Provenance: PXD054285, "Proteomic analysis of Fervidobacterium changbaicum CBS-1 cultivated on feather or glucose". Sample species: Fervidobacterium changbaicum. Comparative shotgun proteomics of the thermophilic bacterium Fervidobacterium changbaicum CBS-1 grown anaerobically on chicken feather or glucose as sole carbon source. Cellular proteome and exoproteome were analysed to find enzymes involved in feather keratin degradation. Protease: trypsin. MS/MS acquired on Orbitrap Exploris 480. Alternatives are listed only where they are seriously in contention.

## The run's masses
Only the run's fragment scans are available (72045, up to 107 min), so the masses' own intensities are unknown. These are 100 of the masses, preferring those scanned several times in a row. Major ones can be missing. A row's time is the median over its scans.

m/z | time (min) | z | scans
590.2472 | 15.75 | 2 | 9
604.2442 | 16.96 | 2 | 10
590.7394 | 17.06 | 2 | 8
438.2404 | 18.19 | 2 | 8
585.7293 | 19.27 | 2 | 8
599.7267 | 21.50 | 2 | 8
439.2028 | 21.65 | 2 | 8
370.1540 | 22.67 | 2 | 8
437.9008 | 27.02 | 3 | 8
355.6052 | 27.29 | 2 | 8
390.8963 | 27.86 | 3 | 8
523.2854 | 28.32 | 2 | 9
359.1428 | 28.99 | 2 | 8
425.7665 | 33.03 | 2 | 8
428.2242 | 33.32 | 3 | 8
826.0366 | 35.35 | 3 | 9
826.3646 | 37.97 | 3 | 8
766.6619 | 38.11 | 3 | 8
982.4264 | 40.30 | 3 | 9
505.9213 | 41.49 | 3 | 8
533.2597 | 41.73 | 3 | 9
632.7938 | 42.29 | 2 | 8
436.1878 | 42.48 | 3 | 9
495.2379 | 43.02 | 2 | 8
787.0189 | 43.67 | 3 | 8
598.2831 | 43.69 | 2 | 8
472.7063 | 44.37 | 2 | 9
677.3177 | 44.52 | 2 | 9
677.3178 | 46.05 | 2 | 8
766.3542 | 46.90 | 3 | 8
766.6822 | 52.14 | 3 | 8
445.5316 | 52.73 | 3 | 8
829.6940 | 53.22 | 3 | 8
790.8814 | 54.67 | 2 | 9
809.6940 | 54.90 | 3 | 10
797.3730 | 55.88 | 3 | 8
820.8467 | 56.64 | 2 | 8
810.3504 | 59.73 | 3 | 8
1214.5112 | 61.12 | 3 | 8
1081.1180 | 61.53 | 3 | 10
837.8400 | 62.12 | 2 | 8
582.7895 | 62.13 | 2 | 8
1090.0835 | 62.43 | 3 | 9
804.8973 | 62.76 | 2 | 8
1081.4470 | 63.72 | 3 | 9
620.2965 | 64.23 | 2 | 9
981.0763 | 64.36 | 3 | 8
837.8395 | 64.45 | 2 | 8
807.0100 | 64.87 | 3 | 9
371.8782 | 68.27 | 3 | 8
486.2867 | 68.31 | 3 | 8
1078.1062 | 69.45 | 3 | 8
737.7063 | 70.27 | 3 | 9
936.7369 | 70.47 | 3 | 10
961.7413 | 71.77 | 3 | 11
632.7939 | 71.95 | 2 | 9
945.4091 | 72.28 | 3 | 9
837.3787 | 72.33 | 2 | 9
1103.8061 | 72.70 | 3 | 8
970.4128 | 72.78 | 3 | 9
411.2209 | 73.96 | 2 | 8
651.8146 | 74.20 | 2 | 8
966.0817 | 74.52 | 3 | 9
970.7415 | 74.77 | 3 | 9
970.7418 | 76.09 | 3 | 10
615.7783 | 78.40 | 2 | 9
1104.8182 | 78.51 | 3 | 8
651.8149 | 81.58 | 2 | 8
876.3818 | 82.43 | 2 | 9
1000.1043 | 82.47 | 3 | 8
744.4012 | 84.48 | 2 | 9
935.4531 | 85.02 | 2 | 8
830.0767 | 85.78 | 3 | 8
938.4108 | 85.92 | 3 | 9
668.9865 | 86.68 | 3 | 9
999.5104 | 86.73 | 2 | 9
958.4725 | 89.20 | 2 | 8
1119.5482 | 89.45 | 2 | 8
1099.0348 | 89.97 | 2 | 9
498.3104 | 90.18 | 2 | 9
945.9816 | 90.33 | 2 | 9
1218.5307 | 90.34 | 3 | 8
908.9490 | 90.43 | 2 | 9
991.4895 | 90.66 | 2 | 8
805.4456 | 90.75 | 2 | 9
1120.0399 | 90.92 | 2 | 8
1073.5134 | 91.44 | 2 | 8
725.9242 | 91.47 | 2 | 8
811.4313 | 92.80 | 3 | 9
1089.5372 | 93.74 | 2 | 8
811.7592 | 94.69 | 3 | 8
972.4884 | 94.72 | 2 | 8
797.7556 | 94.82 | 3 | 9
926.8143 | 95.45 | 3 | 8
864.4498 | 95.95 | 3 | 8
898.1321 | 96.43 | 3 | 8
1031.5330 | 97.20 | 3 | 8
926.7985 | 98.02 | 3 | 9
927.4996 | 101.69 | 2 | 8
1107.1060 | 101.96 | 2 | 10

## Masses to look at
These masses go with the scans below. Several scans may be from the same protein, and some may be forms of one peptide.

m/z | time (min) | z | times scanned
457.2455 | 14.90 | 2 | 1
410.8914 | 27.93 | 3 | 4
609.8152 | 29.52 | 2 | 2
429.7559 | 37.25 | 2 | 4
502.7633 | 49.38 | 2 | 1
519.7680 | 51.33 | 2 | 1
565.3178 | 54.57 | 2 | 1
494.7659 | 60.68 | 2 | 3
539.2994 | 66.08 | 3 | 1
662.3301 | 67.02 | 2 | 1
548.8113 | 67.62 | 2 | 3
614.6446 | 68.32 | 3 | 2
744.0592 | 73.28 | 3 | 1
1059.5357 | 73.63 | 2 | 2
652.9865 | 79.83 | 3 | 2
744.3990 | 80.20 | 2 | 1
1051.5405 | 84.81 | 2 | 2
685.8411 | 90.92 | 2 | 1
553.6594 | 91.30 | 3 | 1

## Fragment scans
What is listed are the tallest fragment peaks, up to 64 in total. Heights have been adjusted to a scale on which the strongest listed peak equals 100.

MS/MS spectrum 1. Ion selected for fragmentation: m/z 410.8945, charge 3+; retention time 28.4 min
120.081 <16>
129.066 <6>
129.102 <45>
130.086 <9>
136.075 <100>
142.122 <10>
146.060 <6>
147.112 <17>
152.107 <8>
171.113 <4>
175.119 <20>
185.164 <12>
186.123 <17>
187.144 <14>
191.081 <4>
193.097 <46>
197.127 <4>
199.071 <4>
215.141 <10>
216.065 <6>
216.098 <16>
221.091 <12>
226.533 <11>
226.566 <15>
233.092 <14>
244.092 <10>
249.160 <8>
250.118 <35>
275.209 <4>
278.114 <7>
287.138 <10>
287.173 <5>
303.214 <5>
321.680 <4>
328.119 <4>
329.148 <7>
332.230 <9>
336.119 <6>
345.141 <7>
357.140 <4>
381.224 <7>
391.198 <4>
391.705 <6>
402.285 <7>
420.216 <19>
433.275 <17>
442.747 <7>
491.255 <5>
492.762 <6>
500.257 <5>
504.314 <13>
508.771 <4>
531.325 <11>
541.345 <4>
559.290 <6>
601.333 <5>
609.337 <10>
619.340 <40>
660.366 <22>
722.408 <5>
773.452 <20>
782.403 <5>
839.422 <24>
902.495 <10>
Peaks accounted for: 175.119 = y1 +R, 303.214 = y2 +K, 402.285 = y3 +V, 531.325 = y4 +E, 660.366 = y5 +E, 773.452 = y6 +L, 902.495 = y7 +E, 508.771 = y8++ +N, 559.290 = y9++ +T, 215.141 = b2 +LT, 321.680 = y5-H2O++, 442.747 = y7-H2O++, 500.257 = y8-NH3++, 197.127 = b2-H2O, 187.144 = a2
Candidates:
1. LTNELEEVKR | 99%
Protein: Sigma-54-dependent transcriptional regulator (CBS1_08070, A0ABX5QTT8)

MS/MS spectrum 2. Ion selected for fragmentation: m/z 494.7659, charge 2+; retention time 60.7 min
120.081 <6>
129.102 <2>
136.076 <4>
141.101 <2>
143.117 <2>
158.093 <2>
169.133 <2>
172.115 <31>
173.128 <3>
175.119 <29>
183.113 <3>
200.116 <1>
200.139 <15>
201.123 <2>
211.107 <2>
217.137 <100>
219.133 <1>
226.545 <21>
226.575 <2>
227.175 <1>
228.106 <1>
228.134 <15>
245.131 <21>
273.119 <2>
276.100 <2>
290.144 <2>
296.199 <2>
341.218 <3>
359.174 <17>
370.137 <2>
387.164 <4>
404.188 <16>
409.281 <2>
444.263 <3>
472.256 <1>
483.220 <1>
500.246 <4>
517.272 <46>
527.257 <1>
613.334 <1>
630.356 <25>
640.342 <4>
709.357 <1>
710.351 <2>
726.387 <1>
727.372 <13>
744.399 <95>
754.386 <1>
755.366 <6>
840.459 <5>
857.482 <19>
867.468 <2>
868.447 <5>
Peaks accounted for: 175.119 = y1 +R, 290.144 = y2 +D, 404.188 = y3 +N, 517.272 = y4 +L, 630.356 = y5 +I, 744.399 = y6 +N, 857.482 = y7 +L, 245.131 = b2 +ML, 359.174 = b3 +N, 472.256 = b4 +I, 158.093 = y1-NH3, 273.119 = y2-NH3, 387.164 = y3-NH3, 500.246 = y4-NH3, 613.334 = y5-NH3, 726.387 = y6-H2O, 727.372 = y6-NH3, 840.459 = y7-NH3, 217.137 = a2, 444.263 = a4, 200.139 = int LN-CO, 227.175 = int IL, 228.134 = int LN, 341.218 = int LNI
Candidates:
1. MLNILNDR | 99%
Protein: SLH domain-containing protein (CBS1_03115, A0ABX5QR65)

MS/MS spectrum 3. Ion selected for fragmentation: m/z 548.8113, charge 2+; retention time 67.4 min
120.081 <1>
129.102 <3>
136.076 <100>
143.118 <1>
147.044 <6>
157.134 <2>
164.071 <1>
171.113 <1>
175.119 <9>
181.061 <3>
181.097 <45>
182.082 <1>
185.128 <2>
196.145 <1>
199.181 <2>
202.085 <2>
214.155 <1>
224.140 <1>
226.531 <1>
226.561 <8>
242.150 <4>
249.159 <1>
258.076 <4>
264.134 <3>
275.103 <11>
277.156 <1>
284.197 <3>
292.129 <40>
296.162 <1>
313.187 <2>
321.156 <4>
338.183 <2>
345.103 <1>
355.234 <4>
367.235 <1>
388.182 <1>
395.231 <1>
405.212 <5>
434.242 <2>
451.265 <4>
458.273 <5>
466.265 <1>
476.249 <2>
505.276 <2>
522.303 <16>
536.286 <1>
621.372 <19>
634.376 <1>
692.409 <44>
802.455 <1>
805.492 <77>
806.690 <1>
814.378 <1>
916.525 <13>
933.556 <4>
Peaks accounted for: 175.119 = y1 +R, 338.183 = y2 +Y, 451.265 = y3 +L, 522.303 = y4 +A, 621.372 = y5 +V, 692.409 = y6 +A, 805.492 = y7 +L, 933.556 = y8 +Q, 292.129 = b2 +YQ, 405.212 = b3 +L, 476.249 = b4 +A, 321.156 = y2-NH3, 434.242 = y3-NH3, 505.276 = y4-NH3, 916.525 = y8-NH3, 275.103 = b2-NH3, 264.134 = a2, 143.118 = int AV-CO, 157.134 = int LA-CO, 171.113 = int AV, 185.128 = int LA, 214.155 = int QL-CO, 242.150 = int QL, 249.159 = int LY-CO, 277.156 = int LY, 284.197 = int LAV, 313.187 = int QLA, 355.234 = int LAVA, 136.076 = imm Y
Candidates:
1. YQLAVALYR | 99%
Protein: SLH domain-containing protein (CBS1_03115, A0ABX5QR65)

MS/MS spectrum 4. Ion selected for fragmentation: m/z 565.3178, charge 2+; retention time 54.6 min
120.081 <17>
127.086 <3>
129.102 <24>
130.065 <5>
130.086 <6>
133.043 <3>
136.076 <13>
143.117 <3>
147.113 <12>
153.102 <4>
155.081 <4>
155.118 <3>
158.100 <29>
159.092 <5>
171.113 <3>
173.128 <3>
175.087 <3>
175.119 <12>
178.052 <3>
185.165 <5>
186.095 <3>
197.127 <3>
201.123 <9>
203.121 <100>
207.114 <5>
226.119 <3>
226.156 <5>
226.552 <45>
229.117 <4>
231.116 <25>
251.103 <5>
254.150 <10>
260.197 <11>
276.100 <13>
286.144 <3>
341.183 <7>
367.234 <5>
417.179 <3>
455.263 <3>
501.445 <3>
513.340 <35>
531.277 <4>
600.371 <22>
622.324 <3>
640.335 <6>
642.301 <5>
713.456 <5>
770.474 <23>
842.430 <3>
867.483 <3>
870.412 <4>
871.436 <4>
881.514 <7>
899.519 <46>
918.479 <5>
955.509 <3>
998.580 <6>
Peaks accounted for: 147.113 = y1 +K, 260.197 = y2 +I, 513.340 = y5 +PGV, 600.371 = y6 +S, 713.456 = y7 +I, 770.474 = y8 +G, 899.519 = y9 +E, 998.580 = y10 +V, 231.116 = b2 +MV, 417.179 = b4 +EG, 129.102 = y1-H2O, 130.086 = y1-NH3, 881.514 = y9-H2O, 203.121 = a2, 127.086 = int PG-CO, 143.117 = int GI-CO, 155.081 = int PG, 171.113 = int GI, 173.128 = int IS-CO, 201.123 = int IS, 229.117 = int VE, 254.150 = int PGV, 341.183 = int SPGV, 367.234 = int PGVI
Candidates:
1. MVEGISPGVIK | 99%
Protein: Sigma-54-dependent transcriptional regulator (CBS1_08070, A0ABX5QTT8)

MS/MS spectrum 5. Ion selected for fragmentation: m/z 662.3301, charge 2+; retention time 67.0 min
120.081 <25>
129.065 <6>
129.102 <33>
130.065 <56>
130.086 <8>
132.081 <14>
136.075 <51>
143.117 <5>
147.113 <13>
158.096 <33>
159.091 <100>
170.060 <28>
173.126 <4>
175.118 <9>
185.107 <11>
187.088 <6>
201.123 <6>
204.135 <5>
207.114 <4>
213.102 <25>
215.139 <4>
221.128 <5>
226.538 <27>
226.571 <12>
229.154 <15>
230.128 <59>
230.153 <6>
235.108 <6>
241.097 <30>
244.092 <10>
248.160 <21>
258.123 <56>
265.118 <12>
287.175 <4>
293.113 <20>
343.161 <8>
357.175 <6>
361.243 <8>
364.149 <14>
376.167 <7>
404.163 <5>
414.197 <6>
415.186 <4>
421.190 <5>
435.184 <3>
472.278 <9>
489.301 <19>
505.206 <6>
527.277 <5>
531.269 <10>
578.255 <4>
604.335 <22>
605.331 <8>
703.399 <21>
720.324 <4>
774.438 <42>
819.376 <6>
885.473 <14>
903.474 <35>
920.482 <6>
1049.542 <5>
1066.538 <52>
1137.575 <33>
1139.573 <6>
Peaks accounted for: 147.113 = y1 +K, 248.160 = y2 +T, 361.243 = y3 +L, 489.301 = y4 +Q, 604.335 = y5 +D, 703.399 = y6 +V, 774.438 = y7 +A, 903.474 = y8 +E, 1066.538 = y9 +Y, 1137.575 = y10 +A, 258.123 = b2 +WA, 421.190 = b3 +Y, 129.102 = y1-H2O, 130.086 = y1-NH3, 230.153 = y2-H2O, 472.278 = y4-NH3, 885.473 = y8-H2O, 230.128 = a2, 207.114 = int AY-CO, 215.139 = int LT, 235.108 = int AY, 244.092 = int DQ, 265.118 = int YE-CO, 293.113 = int YE, 343.161 = int VDQ, 357.175 = int DQL, 364.149 = int AYE, 414.197 = int AVDQ, 435.184 = int AYEA, 136.075 = imm Y, 159.091 = imm W
Candidates:
1. WAYEAVDQLTK | 99%
Protein: SLH domain-containing protein (CBS1_03115, A0ABX5QR65)

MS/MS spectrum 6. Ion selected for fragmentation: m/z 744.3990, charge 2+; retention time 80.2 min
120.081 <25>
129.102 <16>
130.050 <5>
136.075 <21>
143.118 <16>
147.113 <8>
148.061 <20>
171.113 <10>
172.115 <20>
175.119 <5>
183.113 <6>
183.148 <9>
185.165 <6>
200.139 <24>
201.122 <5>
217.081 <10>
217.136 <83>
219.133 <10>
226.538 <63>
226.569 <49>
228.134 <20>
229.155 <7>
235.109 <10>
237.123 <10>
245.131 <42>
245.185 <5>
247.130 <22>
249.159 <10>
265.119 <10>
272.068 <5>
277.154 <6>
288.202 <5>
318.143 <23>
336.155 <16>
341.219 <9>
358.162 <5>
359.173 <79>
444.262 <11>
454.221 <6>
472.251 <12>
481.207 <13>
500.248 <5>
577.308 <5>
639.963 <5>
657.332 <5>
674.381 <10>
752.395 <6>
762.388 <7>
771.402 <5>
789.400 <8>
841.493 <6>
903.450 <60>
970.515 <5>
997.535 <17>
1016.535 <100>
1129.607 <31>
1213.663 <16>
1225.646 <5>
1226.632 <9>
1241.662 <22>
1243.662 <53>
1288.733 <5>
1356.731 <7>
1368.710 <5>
Compared with scan 2, this peptide measures about 499.27 Da heavier. Shared peaks include scan 2's b2, b3 and b4. Shifted by that mass: scan 2's y1 to 674.381 (y6 here), y2 to 789.400 (y7 here), y3 to 903.450 (y8 here), y4 to 1016.535 (y9 here), y5 to 1129.607 (y10 here).
Peaks accounted for: 148.061 = y1 +E, 247.130 = y2 +V, 674.381 = y6, 789.400 = y7 +D, 903.450 = y8 +N, 1016.535 = y9 +L, 1129.607 = y10 +I, 1243.662 = y11 +N, 1356.731 = y12 +L, 245.131 = b2 +ML, 359.173 = b3 +N, 472.251 = b4 +I, 970.515 = b8, 1241.662 = b11 +ISA, 130.050 = y1-H2O, 771.402 = y7-H2O, 1225.646 = y11-H2O, 1226.632 = y11-NH3, 577.308 = b10-NH3++, 217.136 = a2, 444.262 = a4, 1213.663 = a11, 143.118 = int AV-CO, 171.113 = int AV, 183.113 = int IS-H2O, 200.139 = int LN-CO, 201.122 = int IS, 228.134 = int LN, 341.219 = int LNI
Candidates:
1. MLNILNDRISAVE | 99%
Protein: SLH domain-containing protein (CBS1_03115, A0ABX5QR65)

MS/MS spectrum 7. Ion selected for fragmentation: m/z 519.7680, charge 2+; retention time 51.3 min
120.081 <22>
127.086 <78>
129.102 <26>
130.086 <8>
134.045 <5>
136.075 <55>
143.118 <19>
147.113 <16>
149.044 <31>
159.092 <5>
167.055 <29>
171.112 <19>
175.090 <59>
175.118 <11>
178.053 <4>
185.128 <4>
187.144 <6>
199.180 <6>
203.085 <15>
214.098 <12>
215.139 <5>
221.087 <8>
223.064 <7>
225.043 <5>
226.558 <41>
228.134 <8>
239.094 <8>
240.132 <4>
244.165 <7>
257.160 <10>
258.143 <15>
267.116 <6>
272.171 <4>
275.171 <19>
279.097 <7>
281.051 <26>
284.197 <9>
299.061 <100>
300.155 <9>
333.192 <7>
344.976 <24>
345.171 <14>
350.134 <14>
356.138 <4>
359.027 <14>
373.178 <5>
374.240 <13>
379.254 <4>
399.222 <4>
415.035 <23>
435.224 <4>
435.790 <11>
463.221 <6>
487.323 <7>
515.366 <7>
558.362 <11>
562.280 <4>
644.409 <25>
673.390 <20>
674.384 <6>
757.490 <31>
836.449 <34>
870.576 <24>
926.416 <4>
Peaks accounted for: 147.113 = y1 +K, 275.171 = y2 +Q, 374.240 = y3 +V, 487.323 = y4 +L, 244.165 = y4++, 558.362 = y5 +A, 673.390 = y6 +D, 836.449 = y7 +Y, 203.085 = b2 +AM, 129.102 = y1-H2O, 130.086 = y1-NH3, 257.160 = y2-H2O, 258.143 = y2-NH3, 175.090 = a2, 284.197 = int ALV, 300.155 = int DAL, 350.134 = int YDA, 399.222 = int DALV, 463.221 = int YDAL, 136.075 = imm Y
Candidates:
1. AMYDALVQK | 99%
Protein: SLH domain-containing protein (CBS1_03115, A0ABX5QR65)

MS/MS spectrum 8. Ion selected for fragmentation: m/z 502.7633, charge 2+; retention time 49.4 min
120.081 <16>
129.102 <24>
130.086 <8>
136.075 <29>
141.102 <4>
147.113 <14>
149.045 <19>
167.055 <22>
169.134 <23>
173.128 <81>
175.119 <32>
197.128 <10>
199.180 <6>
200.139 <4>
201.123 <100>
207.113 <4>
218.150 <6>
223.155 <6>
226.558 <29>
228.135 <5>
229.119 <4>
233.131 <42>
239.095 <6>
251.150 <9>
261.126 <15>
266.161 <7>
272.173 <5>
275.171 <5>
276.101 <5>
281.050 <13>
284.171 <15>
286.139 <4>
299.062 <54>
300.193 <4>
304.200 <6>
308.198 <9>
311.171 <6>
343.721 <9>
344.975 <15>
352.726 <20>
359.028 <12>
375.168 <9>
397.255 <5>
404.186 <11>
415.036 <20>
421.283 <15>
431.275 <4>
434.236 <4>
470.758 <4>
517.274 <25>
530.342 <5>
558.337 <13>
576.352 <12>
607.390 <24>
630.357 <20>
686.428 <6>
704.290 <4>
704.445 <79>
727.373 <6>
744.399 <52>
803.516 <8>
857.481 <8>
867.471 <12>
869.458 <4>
Relative to scan 2, this peptide measures about 15.99 Da heavier. Recurring here: scan 2's y1, y3, y4, y5, y6 and y7. Shifted by that mass: that scan's b2 to 261.126, b3 to 375.168.
Peaks accounted for: 175.119 = y1 +R, 404.186 = y3 +ND, 517.274 = y4 +L, 630.357 = y5 +I, 744.399 = y6 +N, 857.481 = y7 +L, 261.126 = b2 +M[Oxidation]L, 375.168 = b3 +N, 727.373 = y6-NH3, 197.128 = b2-CH4SO, 311.171 = b3-CH4SO, 233.131 = a2
Candidates:
1. M[Oxidation]LNILNDR | 98%
Protein: SLH domain-containing protein (CBS1_03115, A0ABX5QR65)

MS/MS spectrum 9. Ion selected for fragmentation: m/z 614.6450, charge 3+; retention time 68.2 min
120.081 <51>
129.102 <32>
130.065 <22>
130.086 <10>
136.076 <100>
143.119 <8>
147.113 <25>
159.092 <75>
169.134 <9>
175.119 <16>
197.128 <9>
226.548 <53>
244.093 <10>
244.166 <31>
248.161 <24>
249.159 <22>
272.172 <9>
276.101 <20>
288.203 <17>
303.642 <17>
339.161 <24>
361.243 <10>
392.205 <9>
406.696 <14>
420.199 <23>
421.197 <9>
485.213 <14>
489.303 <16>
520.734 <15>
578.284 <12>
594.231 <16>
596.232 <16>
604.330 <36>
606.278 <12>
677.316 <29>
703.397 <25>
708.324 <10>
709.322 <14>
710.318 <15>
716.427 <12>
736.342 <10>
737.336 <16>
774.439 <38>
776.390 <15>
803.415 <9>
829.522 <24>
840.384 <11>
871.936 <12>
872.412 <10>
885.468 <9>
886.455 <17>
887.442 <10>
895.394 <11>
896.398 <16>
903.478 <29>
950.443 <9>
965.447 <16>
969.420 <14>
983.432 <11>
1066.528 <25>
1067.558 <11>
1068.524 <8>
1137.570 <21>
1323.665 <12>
Against scan 5, the neutral mass is about 518.27 Da heavier. The peaks in common include that scan's y3, y4, y5, y6, y7, y8, y9 and y10. Shifted by that mass: that scan's b2 to 776.390 (b7 here).
Peaks accounted for: 147.113 = y1 +K, 248.161 = y2 +T, 361.243 = y3 +L, 489.303 = y4 +Q, 604.330 = y5 +D, 703.397 = y6 +V, 774.439 = y7 +A, 903.478 = y8 +E, 1066.528 = y9 +Y, 1137.570 = y10 +A, 1323.665 = y11 +W, 871.936 = y15++, 197.128 = b2 +VP, 776.390 = b7, 677.316 = b12++, 129.102 = y1-H2O, 130.086 = y1-NH3, 885.468 = y8-H2O, 886.455 = y8-NH3, 169.134 = a2, 244.093 = int DQ, 420.199 = int PANH, 606.278 = int PANHW, 136.076 = imm Y, 159.092 = imm W
Candidates:
1. VPANHWAYEAVDQLTK | 99%
Protein: SLH domain-containing protein (CBS1_03115, A0ABX5QR65)

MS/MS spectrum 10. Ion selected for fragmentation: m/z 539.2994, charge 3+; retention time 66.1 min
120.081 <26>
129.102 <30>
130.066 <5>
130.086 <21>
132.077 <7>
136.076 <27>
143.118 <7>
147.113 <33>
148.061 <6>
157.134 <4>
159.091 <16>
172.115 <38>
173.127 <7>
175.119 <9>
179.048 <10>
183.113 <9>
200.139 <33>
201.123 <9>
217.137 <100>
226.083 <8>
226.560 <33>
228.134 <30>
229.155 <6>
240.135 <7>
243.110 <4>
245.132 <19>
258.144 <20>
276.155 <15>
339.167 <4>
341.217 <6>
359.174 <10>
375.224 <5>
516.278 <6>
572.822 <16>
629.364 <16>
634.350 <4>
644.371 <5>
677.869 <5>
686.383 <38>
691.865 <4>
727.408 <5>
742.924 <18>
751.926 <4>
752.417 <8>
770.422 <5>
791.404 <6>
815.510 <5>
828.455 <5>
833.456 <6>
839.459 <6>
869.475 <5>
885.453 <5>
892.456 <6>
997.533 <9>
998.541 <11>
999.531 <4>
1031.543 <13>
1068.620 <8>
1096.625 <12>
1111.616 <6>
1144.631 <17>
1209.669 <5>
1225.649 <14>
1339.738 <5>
Relative to scan 6, the neutral mass is about 128.09 Da heavier. Recurring here: that scan's b2 and b3. Moved by the same mass: that scan's y1 to 276.155 (y2 here), y2 to 375.224 (y3 here), y8 to 1031.543 (y9 here), y9 to 1144.631 (y10 here).
Peaks accounted for: 147.113 = y1 +K, 276.155 = y2 +E, 375.224 = y3 +V, 1031.543 = y9, 516.278 = y9++, 1144.631 = y10 +L, 572.822 = y10++, 629.364 = y11++ +I, 686.383 = y12++ +N, 742.924 = y13++ +L, 245.132 = b2 +ML, 359.174 = b3 +N, 129.102 = y1-H2O, 130.086 = y1-NH3, 258.144 = y2-H2O, 130.066 = y2-NH3++, 677.869 = y12-NH3++, 217.137 = a2, 173.127 = int IS-CO, 183.113 = int IS-H2O, 200.139 = int LN-CO, 201.123 = int IS, 228.134 = int LN, 341.217 = int LNI
Candidates:
1. MLNILNDRISAVEK | 98%
Protein: SLH domain-containing protein (CBS1_03115, A0ABX5QR65)

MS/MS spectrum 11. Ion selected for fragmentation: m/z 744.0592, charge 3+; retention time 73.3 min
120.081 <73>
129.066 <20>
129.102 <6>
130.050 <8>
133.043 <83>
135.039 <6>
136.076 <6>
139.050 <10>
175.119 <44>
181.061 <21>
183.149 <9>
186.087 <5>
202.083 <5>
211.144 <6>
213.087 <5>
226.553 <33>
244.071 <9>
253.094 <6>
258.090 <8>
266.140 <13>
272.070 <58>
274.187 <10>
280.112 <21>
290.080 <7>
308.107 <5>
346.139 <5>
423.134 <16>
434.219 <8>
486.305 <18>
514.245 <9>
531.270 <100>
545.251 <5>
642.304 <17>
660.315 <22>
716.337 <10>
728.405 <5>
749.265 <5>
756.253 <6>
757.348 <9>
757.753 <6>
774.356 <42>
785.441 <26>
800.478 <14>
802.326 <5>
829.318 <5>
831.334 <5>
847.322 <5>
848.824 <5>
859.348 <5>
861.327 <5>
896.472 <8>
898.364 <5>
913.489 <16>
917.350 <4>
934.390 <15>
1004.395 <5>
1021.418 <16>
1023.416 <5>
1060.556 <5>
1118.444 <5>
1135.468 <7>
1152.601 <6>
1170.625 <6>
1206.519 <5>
Peaks accounted for: 175.119 = y1 +R, 486.305 = y4 +PLT, 728.405 = y6 +NQ, 785.441 = y7 +G, 913.489 = y8 +Q, 1060.556 = y9 +F, 800.478 = b8, 1170.625 = b12, 896.472 = y8-NH3, 1152.601 = b12-H2O, 120.081 = imm F
Candidates:
1. KLGILSGMPDGTFQGNQPLTR | 90%
Protein: SLH domain-containing protein (CBS1_03115, A0ABX5QR65)

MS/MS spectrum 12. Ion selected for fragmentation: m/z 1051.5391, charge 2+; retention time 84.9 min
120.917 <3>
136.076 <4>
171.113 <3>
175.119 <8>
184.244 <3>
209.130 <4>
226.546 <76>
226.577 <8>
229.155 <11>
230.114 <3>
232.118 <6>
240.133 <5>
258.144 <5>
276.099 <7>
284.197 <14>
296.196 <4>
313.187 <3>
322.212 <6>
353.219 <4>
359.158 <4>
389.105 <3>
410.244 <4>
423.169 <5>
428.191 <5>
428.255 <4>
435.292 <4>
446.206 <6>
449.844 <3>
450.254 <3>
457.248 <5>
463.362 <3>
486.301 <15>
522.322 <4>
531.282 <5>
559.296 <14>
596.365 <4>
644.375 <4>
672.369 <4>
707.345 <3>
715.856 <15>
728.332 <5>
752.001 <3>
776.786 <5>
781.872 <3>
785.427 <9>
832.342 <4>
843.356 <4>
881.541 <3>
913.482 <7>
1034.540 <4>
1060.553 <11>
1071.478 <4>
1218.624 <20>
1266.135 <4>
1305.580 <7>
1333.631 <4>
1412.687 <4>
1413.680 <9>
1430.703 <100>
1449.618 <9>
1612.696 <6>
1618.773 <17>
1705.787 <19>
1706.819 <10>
Relative to scan 11, the neutral mass is about 128.09 Da lighter. The peaks in common include that scan's y1, y4, y7, y8 and y9.
Peaks accounted for: 175.119 = y1 +R, 486.301 = y4 +PLT, 785.427 = y7 +GNQ, 913.482 = y8 +Q, 1060.553 = y9 +F, 1218.624 = y11 +GT, 1430.703 = y13 +PD, 715.856 = y13++, 1618.773 = y15 +GM, 1705.787 = y16 +S, 171.113 = b2 +LG, 284.197 = b3 +I, 672.369 = b7, 1412.687 = y13-H2O, 1413.680 = y13-NH3, 707.345 = y13-NH3++, 644.375 = a7, 240.133 = int LSG-H2O, 258.144 = int LSG, 428.191 = int QGNQ
Candidates:
1. LGILSGMPDGTFQGNQPLTR | 99%
Protein: SLH domain-containing protein (CBS1_03115, A0ABX5QR65)

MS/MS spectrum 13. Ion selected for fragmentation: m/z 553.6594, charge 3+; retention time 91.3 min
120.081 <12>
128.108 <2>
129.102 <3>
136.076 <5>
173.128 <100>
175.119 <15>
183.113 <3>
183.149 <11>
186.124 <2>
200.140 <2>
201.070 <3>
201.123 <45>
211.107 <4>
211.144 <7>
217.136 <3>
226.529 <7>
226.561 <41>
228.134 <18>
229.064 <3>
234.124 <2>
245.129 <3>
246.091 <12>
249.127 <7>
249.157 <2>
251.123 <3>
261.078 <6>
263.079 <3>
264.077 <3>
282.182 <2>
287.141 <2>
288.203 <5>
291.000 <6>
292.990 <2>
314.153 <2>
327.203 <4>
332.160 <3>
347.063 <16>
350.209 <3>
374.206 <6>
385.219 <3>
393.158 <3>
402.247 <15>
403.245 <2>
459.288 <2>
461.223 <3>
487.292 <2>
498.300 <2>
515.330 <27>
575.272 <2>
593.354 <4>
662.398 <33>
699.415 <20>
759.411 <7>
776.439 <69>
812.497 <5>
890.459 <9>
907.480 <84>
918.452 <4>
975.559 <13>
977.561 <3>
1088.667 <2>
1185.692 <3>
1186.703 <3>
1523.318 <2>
Peaks accounted for: 175.119 = y1 +R, 699.415 = y6, 350.209 = y6++, 812.497 = y7 +L, 975.559 = y8 +Y, 1185.692 = y10 +PI, 593.354 = y10++, 228.134 = b2 +LN, 327.203 = b3 +V, 211.107 = b2-NH3, 200.140 = a2, 120.081 = imm F, 136.076 = imm Y, 1186.703 = y10 iso1
Candidates:
1. LNVFPIYLPALKDR | 99%
Protein: Sigma-54-dependent transcriptional regulator (CBS1_08070, A0ABX5QTT8)

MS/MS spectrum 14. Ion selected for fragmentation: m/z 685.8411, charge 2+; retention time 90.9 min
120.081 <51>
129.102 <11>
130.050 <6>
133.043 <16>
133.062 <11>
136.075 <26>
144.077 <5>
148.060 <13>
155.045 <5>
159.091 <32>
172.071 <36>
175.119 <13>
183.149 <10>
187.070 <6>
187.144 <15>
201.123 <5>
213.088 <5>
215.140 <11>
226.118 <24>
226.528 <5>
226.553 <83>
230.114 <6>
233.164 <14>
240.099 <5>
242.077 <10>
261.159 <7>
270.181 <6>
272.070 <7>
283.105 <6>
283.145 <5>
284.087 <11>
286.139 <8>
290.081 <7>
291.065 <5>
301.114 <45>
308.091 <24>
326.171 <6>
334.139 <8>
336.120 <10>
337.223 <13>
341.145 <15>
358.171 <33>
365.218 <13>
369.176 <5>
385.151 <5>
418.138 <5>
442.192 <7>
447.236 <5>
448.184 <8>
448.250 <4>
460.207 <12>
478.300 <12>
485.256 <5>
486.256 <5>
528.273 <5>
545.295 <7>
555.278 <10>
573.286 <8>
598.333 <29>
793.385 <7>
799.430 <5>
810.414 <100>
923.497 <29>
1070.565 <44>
Peaks accounted for: 175.119 = y1 +R, 598.333 = y4 +LYF, 810.414 = y6 +PD, 923.497 = y7 +L, 1070.565 = y8 +F, 172.071 = b2 +NG, 301.114 = b3 +E, 448.184 = b4 +F, 793.385 = y6-NH3, 155.045 = b2-NH3, 283.105 = b3-H2O, 284.087 = b3-NH3, 144.077 = a2, 187.070 = int GE, 213.088 = int PD, 233.164 = int FL-CO, 261.159 = int FL, 326.171 = int LPD, 334.139 = int GEF, 120.081 = imm F, 136.075 = imm Y
Candidates:
1. NGEFLPDLYFR | 99%
Protein: Sigma-54-dependent transcriptional regulator (CBS1_08070, A0ABX5QTT8)

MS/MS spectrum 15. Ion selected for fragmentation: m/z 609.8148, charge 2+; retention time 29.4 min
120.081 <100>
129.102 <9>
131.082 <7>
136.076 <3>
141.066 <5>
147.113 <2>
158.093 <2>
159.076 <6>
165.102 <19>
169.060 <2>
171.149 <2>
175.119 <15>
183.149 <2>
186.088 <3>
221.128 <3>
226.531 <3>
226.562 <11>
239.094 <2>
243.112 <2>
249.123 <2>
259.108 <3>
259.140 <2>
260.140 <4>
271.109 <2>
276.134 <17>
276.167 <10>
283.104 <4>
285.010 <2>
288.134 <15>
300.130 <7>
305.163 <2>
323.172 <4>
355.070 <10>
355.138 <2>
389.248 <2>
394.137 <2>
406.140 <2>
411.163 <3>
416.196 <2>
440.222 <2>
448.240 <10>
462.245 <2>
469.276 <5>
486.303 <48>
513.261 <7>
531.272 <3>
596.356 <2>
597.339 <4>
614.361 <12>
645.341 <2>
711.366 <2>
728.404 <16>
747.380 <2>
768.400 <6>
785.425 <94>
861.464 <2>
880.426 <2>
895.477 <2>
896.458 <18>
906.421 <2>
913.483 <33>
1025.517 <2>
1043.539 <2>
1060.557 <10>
Compared with scan 12, the neutral mass is about 883.45 Da lighter. The peaks in common include that scan's y1, y4, y7, y8 and y9.
Peaks accounted for: 175.119 = y1 +R, 276.167 = y2 +T, 389.248 = y3 +L, 486.303 = y4 +P, 614.361 = y5 +Q, 728.404 = y6 +N, 785.425 = y7 +G, 913.483 = y8 +Q, 1060.557 = y9 +F, 159.076 = b2 +GT, 158.093 = y1-NH3, 259.140 = y2-NH3, 469.276 = y4-NH3, 596.356 = y5-H2O, 597.339 = y5-NH3, 768.400 = y7-NH3, 895.477 = y8-H2O, 896.458 = y8-NH3, 448.240 = y8-H2O++, 141.066 = b2-H2O, 288.134 = b3-H2O, 416.196 = b4-H2O, 131.082 = a2, 186.088 = int QG, 221.128 = int TF-CO, 249.123 = int TF, 276.134 = int FQ, 300.130 = int QGN, 120.081 = imm F
Candidates:
1. GTFQGNQPLTR | 99%
Protein: SLH domain-containing protein (CBS1_03115, A0ABX5QR65)

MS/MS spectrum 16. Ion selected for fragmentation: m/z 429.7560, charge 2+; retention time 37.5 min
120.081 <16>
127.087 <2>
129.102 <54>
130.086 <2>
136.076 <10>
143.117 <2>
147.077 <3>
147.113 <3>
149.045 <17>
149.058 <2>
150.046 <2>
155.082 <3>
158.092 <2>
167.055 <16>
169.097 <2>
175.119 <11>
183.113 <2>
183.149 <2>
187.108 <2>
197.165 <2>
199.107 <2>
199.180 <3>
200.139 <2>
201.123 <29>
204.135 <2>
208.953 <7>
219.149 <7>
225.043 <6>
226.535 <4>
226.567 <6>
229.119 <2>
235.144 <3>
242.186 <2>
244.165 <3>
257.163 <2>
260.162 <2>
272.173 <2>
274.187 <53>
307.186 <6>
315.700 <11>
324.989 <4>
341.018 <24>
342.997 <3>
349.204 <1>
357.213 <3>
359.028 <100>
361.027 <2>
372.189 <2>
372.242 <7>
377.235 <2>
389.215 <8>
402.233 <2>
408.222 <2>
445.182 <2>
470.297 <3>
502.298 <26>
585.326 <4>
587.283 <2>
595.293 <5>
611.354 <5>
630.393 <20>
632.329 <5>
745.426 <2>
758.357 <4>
Peaks accounted for: 175.119 = y1 +R, 274.187 = y2 +V, 389.215 = y3 +D, 502.298 = y4 +L, 630.393 = y5 +K, 315.700 = y5++, 372.242 = y6++ +L, 229.119 = b2 +DL, 357.213 = b3 +K, 470.297 = b4 +L, 585.326 = b5 +D, 158.092 = y1-NH3, 257.163 = y2-NH3, 372.189 = y3-NH3, 307.186 = y5-NH3++, 201.123 = a2
Candidates:
1. DLKLDVR | 90%

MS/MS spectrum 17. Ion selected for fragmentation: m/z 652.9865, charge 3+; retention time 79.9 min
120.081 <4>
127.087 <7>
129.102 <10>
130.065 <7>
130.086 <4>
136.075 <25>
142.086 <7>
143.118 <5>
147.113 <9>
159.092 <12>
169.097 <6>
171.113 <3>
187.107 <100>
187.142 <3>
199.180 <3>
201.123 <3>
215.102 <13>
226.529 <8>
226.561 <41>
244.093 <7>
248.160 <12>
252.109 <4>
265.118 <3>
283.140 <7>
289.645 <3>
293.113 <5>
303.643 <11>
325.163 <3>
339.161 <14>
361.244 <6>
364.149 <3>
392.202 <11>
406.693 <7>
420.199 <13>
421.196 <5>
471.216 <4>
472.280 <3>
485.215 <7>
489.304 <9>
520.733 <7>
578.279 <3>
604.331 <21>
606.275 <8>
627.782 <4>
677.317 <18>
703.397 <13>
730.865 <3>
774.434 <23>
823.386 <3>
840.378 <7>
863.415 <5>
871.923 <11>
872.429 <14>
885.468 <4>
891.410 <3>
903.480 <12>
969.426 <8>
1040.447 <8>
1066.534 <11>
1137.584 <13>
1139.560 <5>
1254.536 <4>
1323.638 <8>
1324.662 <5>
Against scan 9, the neutral mass is about 115.02 Da heavier. Shared peaks include that scan's y5, y6, y7, y8, y9, y10, y11 and y15++. Moved by the same mass: that scan's b7 to 891.410 (b8 here).
Peaks accounted for: 147.113 = y1 +K, 248.160 = y2 +T, 361.244 = y3 +L, 489.304 = y4 +Q, 604.331 = y5 +D, 703.397 = y6 +V, 774.434 = y7 +A, 903.480 = y8 +E, 1066.534 = y9 +Y, 1137.584 = y10 +A, 1323.638 = y11 +W, 730.865 = y12++ +H, 823.386 = y14++ +AN, 871.923 = y15++ +P, 215.102 = b2 +DV, 891.410 = b8, 1254.536 = b11 +YEA, 627.782 = b11++, 677.317 = b12++ +V, 129.102 = y1-H2O, 130.086 = y1-NH3, 472.280 = y4-NH3, 885.468 = y8-H2O, 863.415 = y15-NH3++, 187.107 = a2, 143.118 = int AV-CO, 169.097 = int PA, 171.113 = int AV, 244.093 = int DQ, 252.109 = int NH, 265.118 = int YE-CO, 283.140 = int PAN, 293.113 = int YE, 364.149 = int AYE, 420.199 = int PANH, 606.275 = int PANHW, 136.075 = imm Y, 159.092 = imm W, 872.429 = y15++ iso1
Candidates:
1. DVPANHWAYEAVDQLTK | 99%
Protein: SLH domain-containing protein (CBS1_03115, A0ABX5QR65)

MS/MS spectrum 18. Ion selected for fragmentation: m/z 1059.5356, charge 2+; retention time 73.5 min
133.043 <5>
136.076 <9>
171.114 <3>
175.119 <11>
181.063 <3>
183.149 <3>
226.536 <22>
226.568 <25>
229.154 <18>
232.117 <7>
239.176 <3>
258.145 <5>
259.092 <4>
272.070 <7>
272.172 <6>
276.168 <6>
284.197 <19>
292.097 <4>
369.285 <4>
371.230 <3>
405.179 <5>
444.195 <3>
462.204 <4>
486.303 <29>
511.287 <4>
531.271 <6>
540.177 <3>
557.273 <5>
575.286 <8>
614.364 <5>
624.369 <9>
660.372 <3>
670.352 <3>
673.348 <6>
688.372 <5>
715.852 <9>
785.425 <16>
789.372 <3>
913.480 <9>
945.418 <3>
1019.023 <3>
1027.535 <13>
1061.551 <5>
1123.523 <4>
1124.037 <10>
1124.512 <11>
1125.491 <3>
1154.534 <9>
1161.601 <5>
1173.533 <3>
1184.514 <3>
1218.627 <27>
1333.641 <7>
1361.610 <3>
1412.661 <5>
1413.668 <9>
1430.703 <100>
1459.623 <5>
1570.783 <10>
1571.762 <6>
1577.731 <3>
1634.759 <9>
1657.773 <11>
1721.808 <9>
Relative to scan 12, the neutral mass is about 15.99 Da heavier. Shared peaks include that scan's b2, b3, y1, y4, y8, y11, y13 and y13++. Shifted by that mass: that scan's b7 to 688.372, y15 to 1634.759, y16 to 1721.808.
Peaks accounted for: 175.119 = y1 +R, 276.168 = y2 +T, 486.303 = y4 +PL, 614.364 = y5 +Q, 913.480 = y8 +QGN, 1161.601 = y10 +TF, 1218.627 = y11 +G, 1430.703 = y13 +PD, 715.852 = y13++, 1577.731 = y14 +M[Oxidation], 789.372 = y14++, 1634.759 = y15 +G, 1721.808 = y16 +S, 171.114 = b2 +LG, 284.197 = b3 +I, 688.372 = b7, 785.425 = b8 +P, 1333.641 = b13, 1413.668 = y13-NH3, 624.369 = b7-CH4SO, 670.352 = b7-H2O, 660.372 = a7, 1027.535 = prec-CH4SO++, 258.145 = int LSG, 292.097 = int SGM[Oxidation], 371.230 = int GILS, 405.179 = int LSGM[Oxidation]
Candidates:
1. LGILSGM[Oxidation]PDGTFQGNQPLTR | 99%
Protein: SLH domain-containing protein (CBS1_03115, A0ABX5QR65)

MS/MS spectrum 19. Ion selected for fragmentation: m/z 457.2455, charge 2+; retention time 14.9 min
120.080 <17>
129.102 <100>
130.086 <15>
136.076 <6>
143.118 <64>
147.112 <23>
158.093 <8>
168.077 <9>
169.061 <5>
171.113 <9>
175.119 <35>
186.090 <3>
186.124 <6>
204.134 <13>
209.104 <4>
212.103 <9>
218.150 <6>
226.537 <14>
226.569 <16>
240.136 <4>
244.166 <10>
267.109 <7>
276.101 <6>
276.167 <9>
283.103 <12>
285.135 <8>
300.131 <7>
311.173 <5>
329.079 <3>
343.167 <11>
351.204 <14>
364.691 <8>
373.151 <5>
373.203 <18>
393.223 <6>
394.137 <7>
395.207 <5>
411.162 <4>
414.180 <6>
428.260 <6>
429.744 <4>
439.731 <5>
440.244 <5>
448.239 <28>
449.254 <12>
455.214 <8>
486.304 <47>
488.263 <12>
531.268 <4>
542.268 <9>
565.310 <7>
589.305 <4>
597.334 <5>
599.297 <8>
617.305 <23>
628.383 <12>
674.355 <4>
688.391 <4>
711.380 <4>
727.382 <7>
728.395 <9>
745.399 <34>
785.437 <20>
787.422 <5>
Against scan 15, the neutral mass is about 305.14 Da lighter. Shared peaks include that scan's y1, y2, y4, y6 and y7.
Peaks accounted for: 175.119 = y1 +R, 276.167 = y2 +T, 486.304 = y4 +PL, 728.395 = y6 +NQ, 785.437 = y7 +G, 393.223 = y7++, 186.090 = b2 +QG, 300.131 = b3 +N, 597.334 = y5-NH3, 711.380 = y6-NH3, 168.077 = b2-H2O, 169.061 = b2-NH3, 283.103 = b3-NH3, 411.162 = b4-NH3, 158.093 = a2, 448.239 = prec-H2O++
Candidates:
1. QGNQPLTR | 99%
Protein: SLH domain-containing protein (CBS1_03115, A0ABX5QR65)

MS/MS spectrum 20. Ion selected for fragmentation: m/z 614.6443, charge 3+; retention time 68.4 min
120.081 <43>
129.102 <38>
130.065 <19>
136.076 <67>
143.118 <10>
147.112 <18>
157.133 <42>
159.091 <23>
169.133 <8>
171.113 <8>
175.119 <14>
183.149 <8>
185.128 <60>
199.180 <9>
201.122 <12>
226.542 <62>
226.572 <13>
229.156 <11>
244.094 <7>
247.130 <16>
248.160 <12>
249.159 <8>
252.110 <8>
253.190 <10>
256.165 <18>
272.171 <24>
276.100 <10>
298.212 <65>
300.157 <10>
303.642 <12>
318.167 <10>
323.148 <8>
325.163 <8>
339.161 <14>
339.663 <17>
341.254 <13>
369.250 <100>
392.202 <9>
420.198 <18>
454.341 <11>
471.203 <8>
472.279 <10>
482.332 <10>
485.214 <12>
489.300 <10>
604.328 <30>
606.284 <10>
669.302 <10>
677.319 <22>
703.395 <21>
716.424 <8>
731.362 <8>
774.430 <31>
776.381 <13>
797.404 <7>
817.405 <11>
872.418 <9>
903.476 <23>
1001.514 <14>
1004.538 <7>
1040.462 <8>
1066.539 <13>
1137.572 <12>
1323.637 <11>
Same precursor as scan 9 and at about the same time. Recurring here: that scan's y2, y4, y5, y6, y7, y8, y9 and y10.
Peaks accounted for: 147.112 = y1 +K, 248.160 = y2 +T, 489.300 = y4 +QL, 604.328 = y5 +D, 703.395 = y6 +V, 774.430 = y7 +A, 903.476 = y8 +E, 1066.539 = y9 +Y, 1137.572 = y10 +A, 776.381 = b7, 677.319 = b12++, 129.102 = y1-H2O, 472.279 = y4-NH3, 169.133 = a2, 300.157 = int EAV, 323.148 = int ANH, 420.198 = int PANH, 136.076 = imm Y, 159.091 = imm W
Candidates:
1. VPANHWAYEAVDQLTK | 99%
Protein: SLH domain-containing protein (CBS1_03115, A0ABX5QR65)

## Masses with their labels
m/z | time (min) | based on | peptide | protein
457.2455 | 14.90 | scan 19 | QGNQPLTR | SLH domain-containing protein (A0ABX5QR65)
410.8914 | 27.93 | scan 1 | LTNELEEVKR | Sigma-54-dependent transcriptional regulator (A0ABX5QTT8)
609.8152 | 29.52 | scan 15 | GTFQGNQPLTR | SLH domain-containing protein (A0ABX5QR65)
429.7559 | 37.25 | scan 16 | DLKLDVR | -
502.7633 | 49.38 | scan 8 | M[Oxidation]LNILNDR | SLH domain-containing protein (A0ABX5QR65)
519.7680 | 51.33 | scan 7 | AMYDALVQK | SLH domain-containing protein (A0ABX5QR65)
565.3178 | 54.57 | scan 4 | MVEGISPGVIK | Sigma-54-dependent transcriptional regulator (A0ABX5QTT8)
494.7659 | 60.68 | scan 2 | MLNILNDR | SLH domain-containing protein (A0ABX5QR65)
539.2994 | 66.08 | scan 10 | MLNILNDRISAVEK | SLH domain-containing protein (A0ABX5QR65)
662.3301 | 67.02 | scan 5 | WAYEAVDQLTK | SLH domain-containing protein (A0ABX5QR65)
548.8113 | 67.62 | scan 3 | YQLAVALYR | SLH domain-containing protein (A0ABX5QR65)
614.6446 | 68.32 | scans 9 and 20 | VPANHWAYEAVDQLTK | SLH domain-containing protein (A0ABX5QR65)
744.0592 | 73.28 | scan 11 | KLGILSGMPDGTFQGNQPLTR | SLH domain-containing protein (A0ABX5QR65)
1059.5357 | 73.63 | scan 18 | LGILSGM[Oxidation]PDGTFQGNQPLTR | SLH domain-containing protein (A0ABX5QR65)
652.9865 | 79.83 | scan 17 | DVPANHWAYEAVDQLTK | SLH domain-containing protein (A0ABX5QR65)
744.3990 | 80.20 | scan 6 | MLNILNDRISAVE | SLH domain-containing protein (A0ABX5QR65)
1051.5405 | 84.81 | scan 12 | LGILSGMPDGTFQGNQPLTR | SLH domain-containing protein (A0ABX5QR65)
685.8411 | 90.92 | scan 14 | NGEFLPDLYFR | Sigma-54-dependent transcriptional regulator (A0ABX5QTT8)
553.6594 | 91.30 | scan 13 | LNVFPIYLPALKDR | Sigma-54-dependent transcriptional regulator (A0ABX5QTT8)

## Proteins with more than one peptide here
- Scans 1, 4, 13 and 14: 4 peptides of Sigma-54-dependent transcriptional regulator (CBS1_08070, A0ABX5QTT8). These scans cover residues 229-238, 403-427 and 449-459 of its 567 residues.
- Scans 2, 3, 5, 6, 7, 8, 9, 10, 11, 12, 15, 17, 18, 19 and 20: 12 peptides of SLH domain-containing protein (CBS1_03115, A0ABX5QR65). These scans cover residues 25-84 and 164-172 of its 506 residues.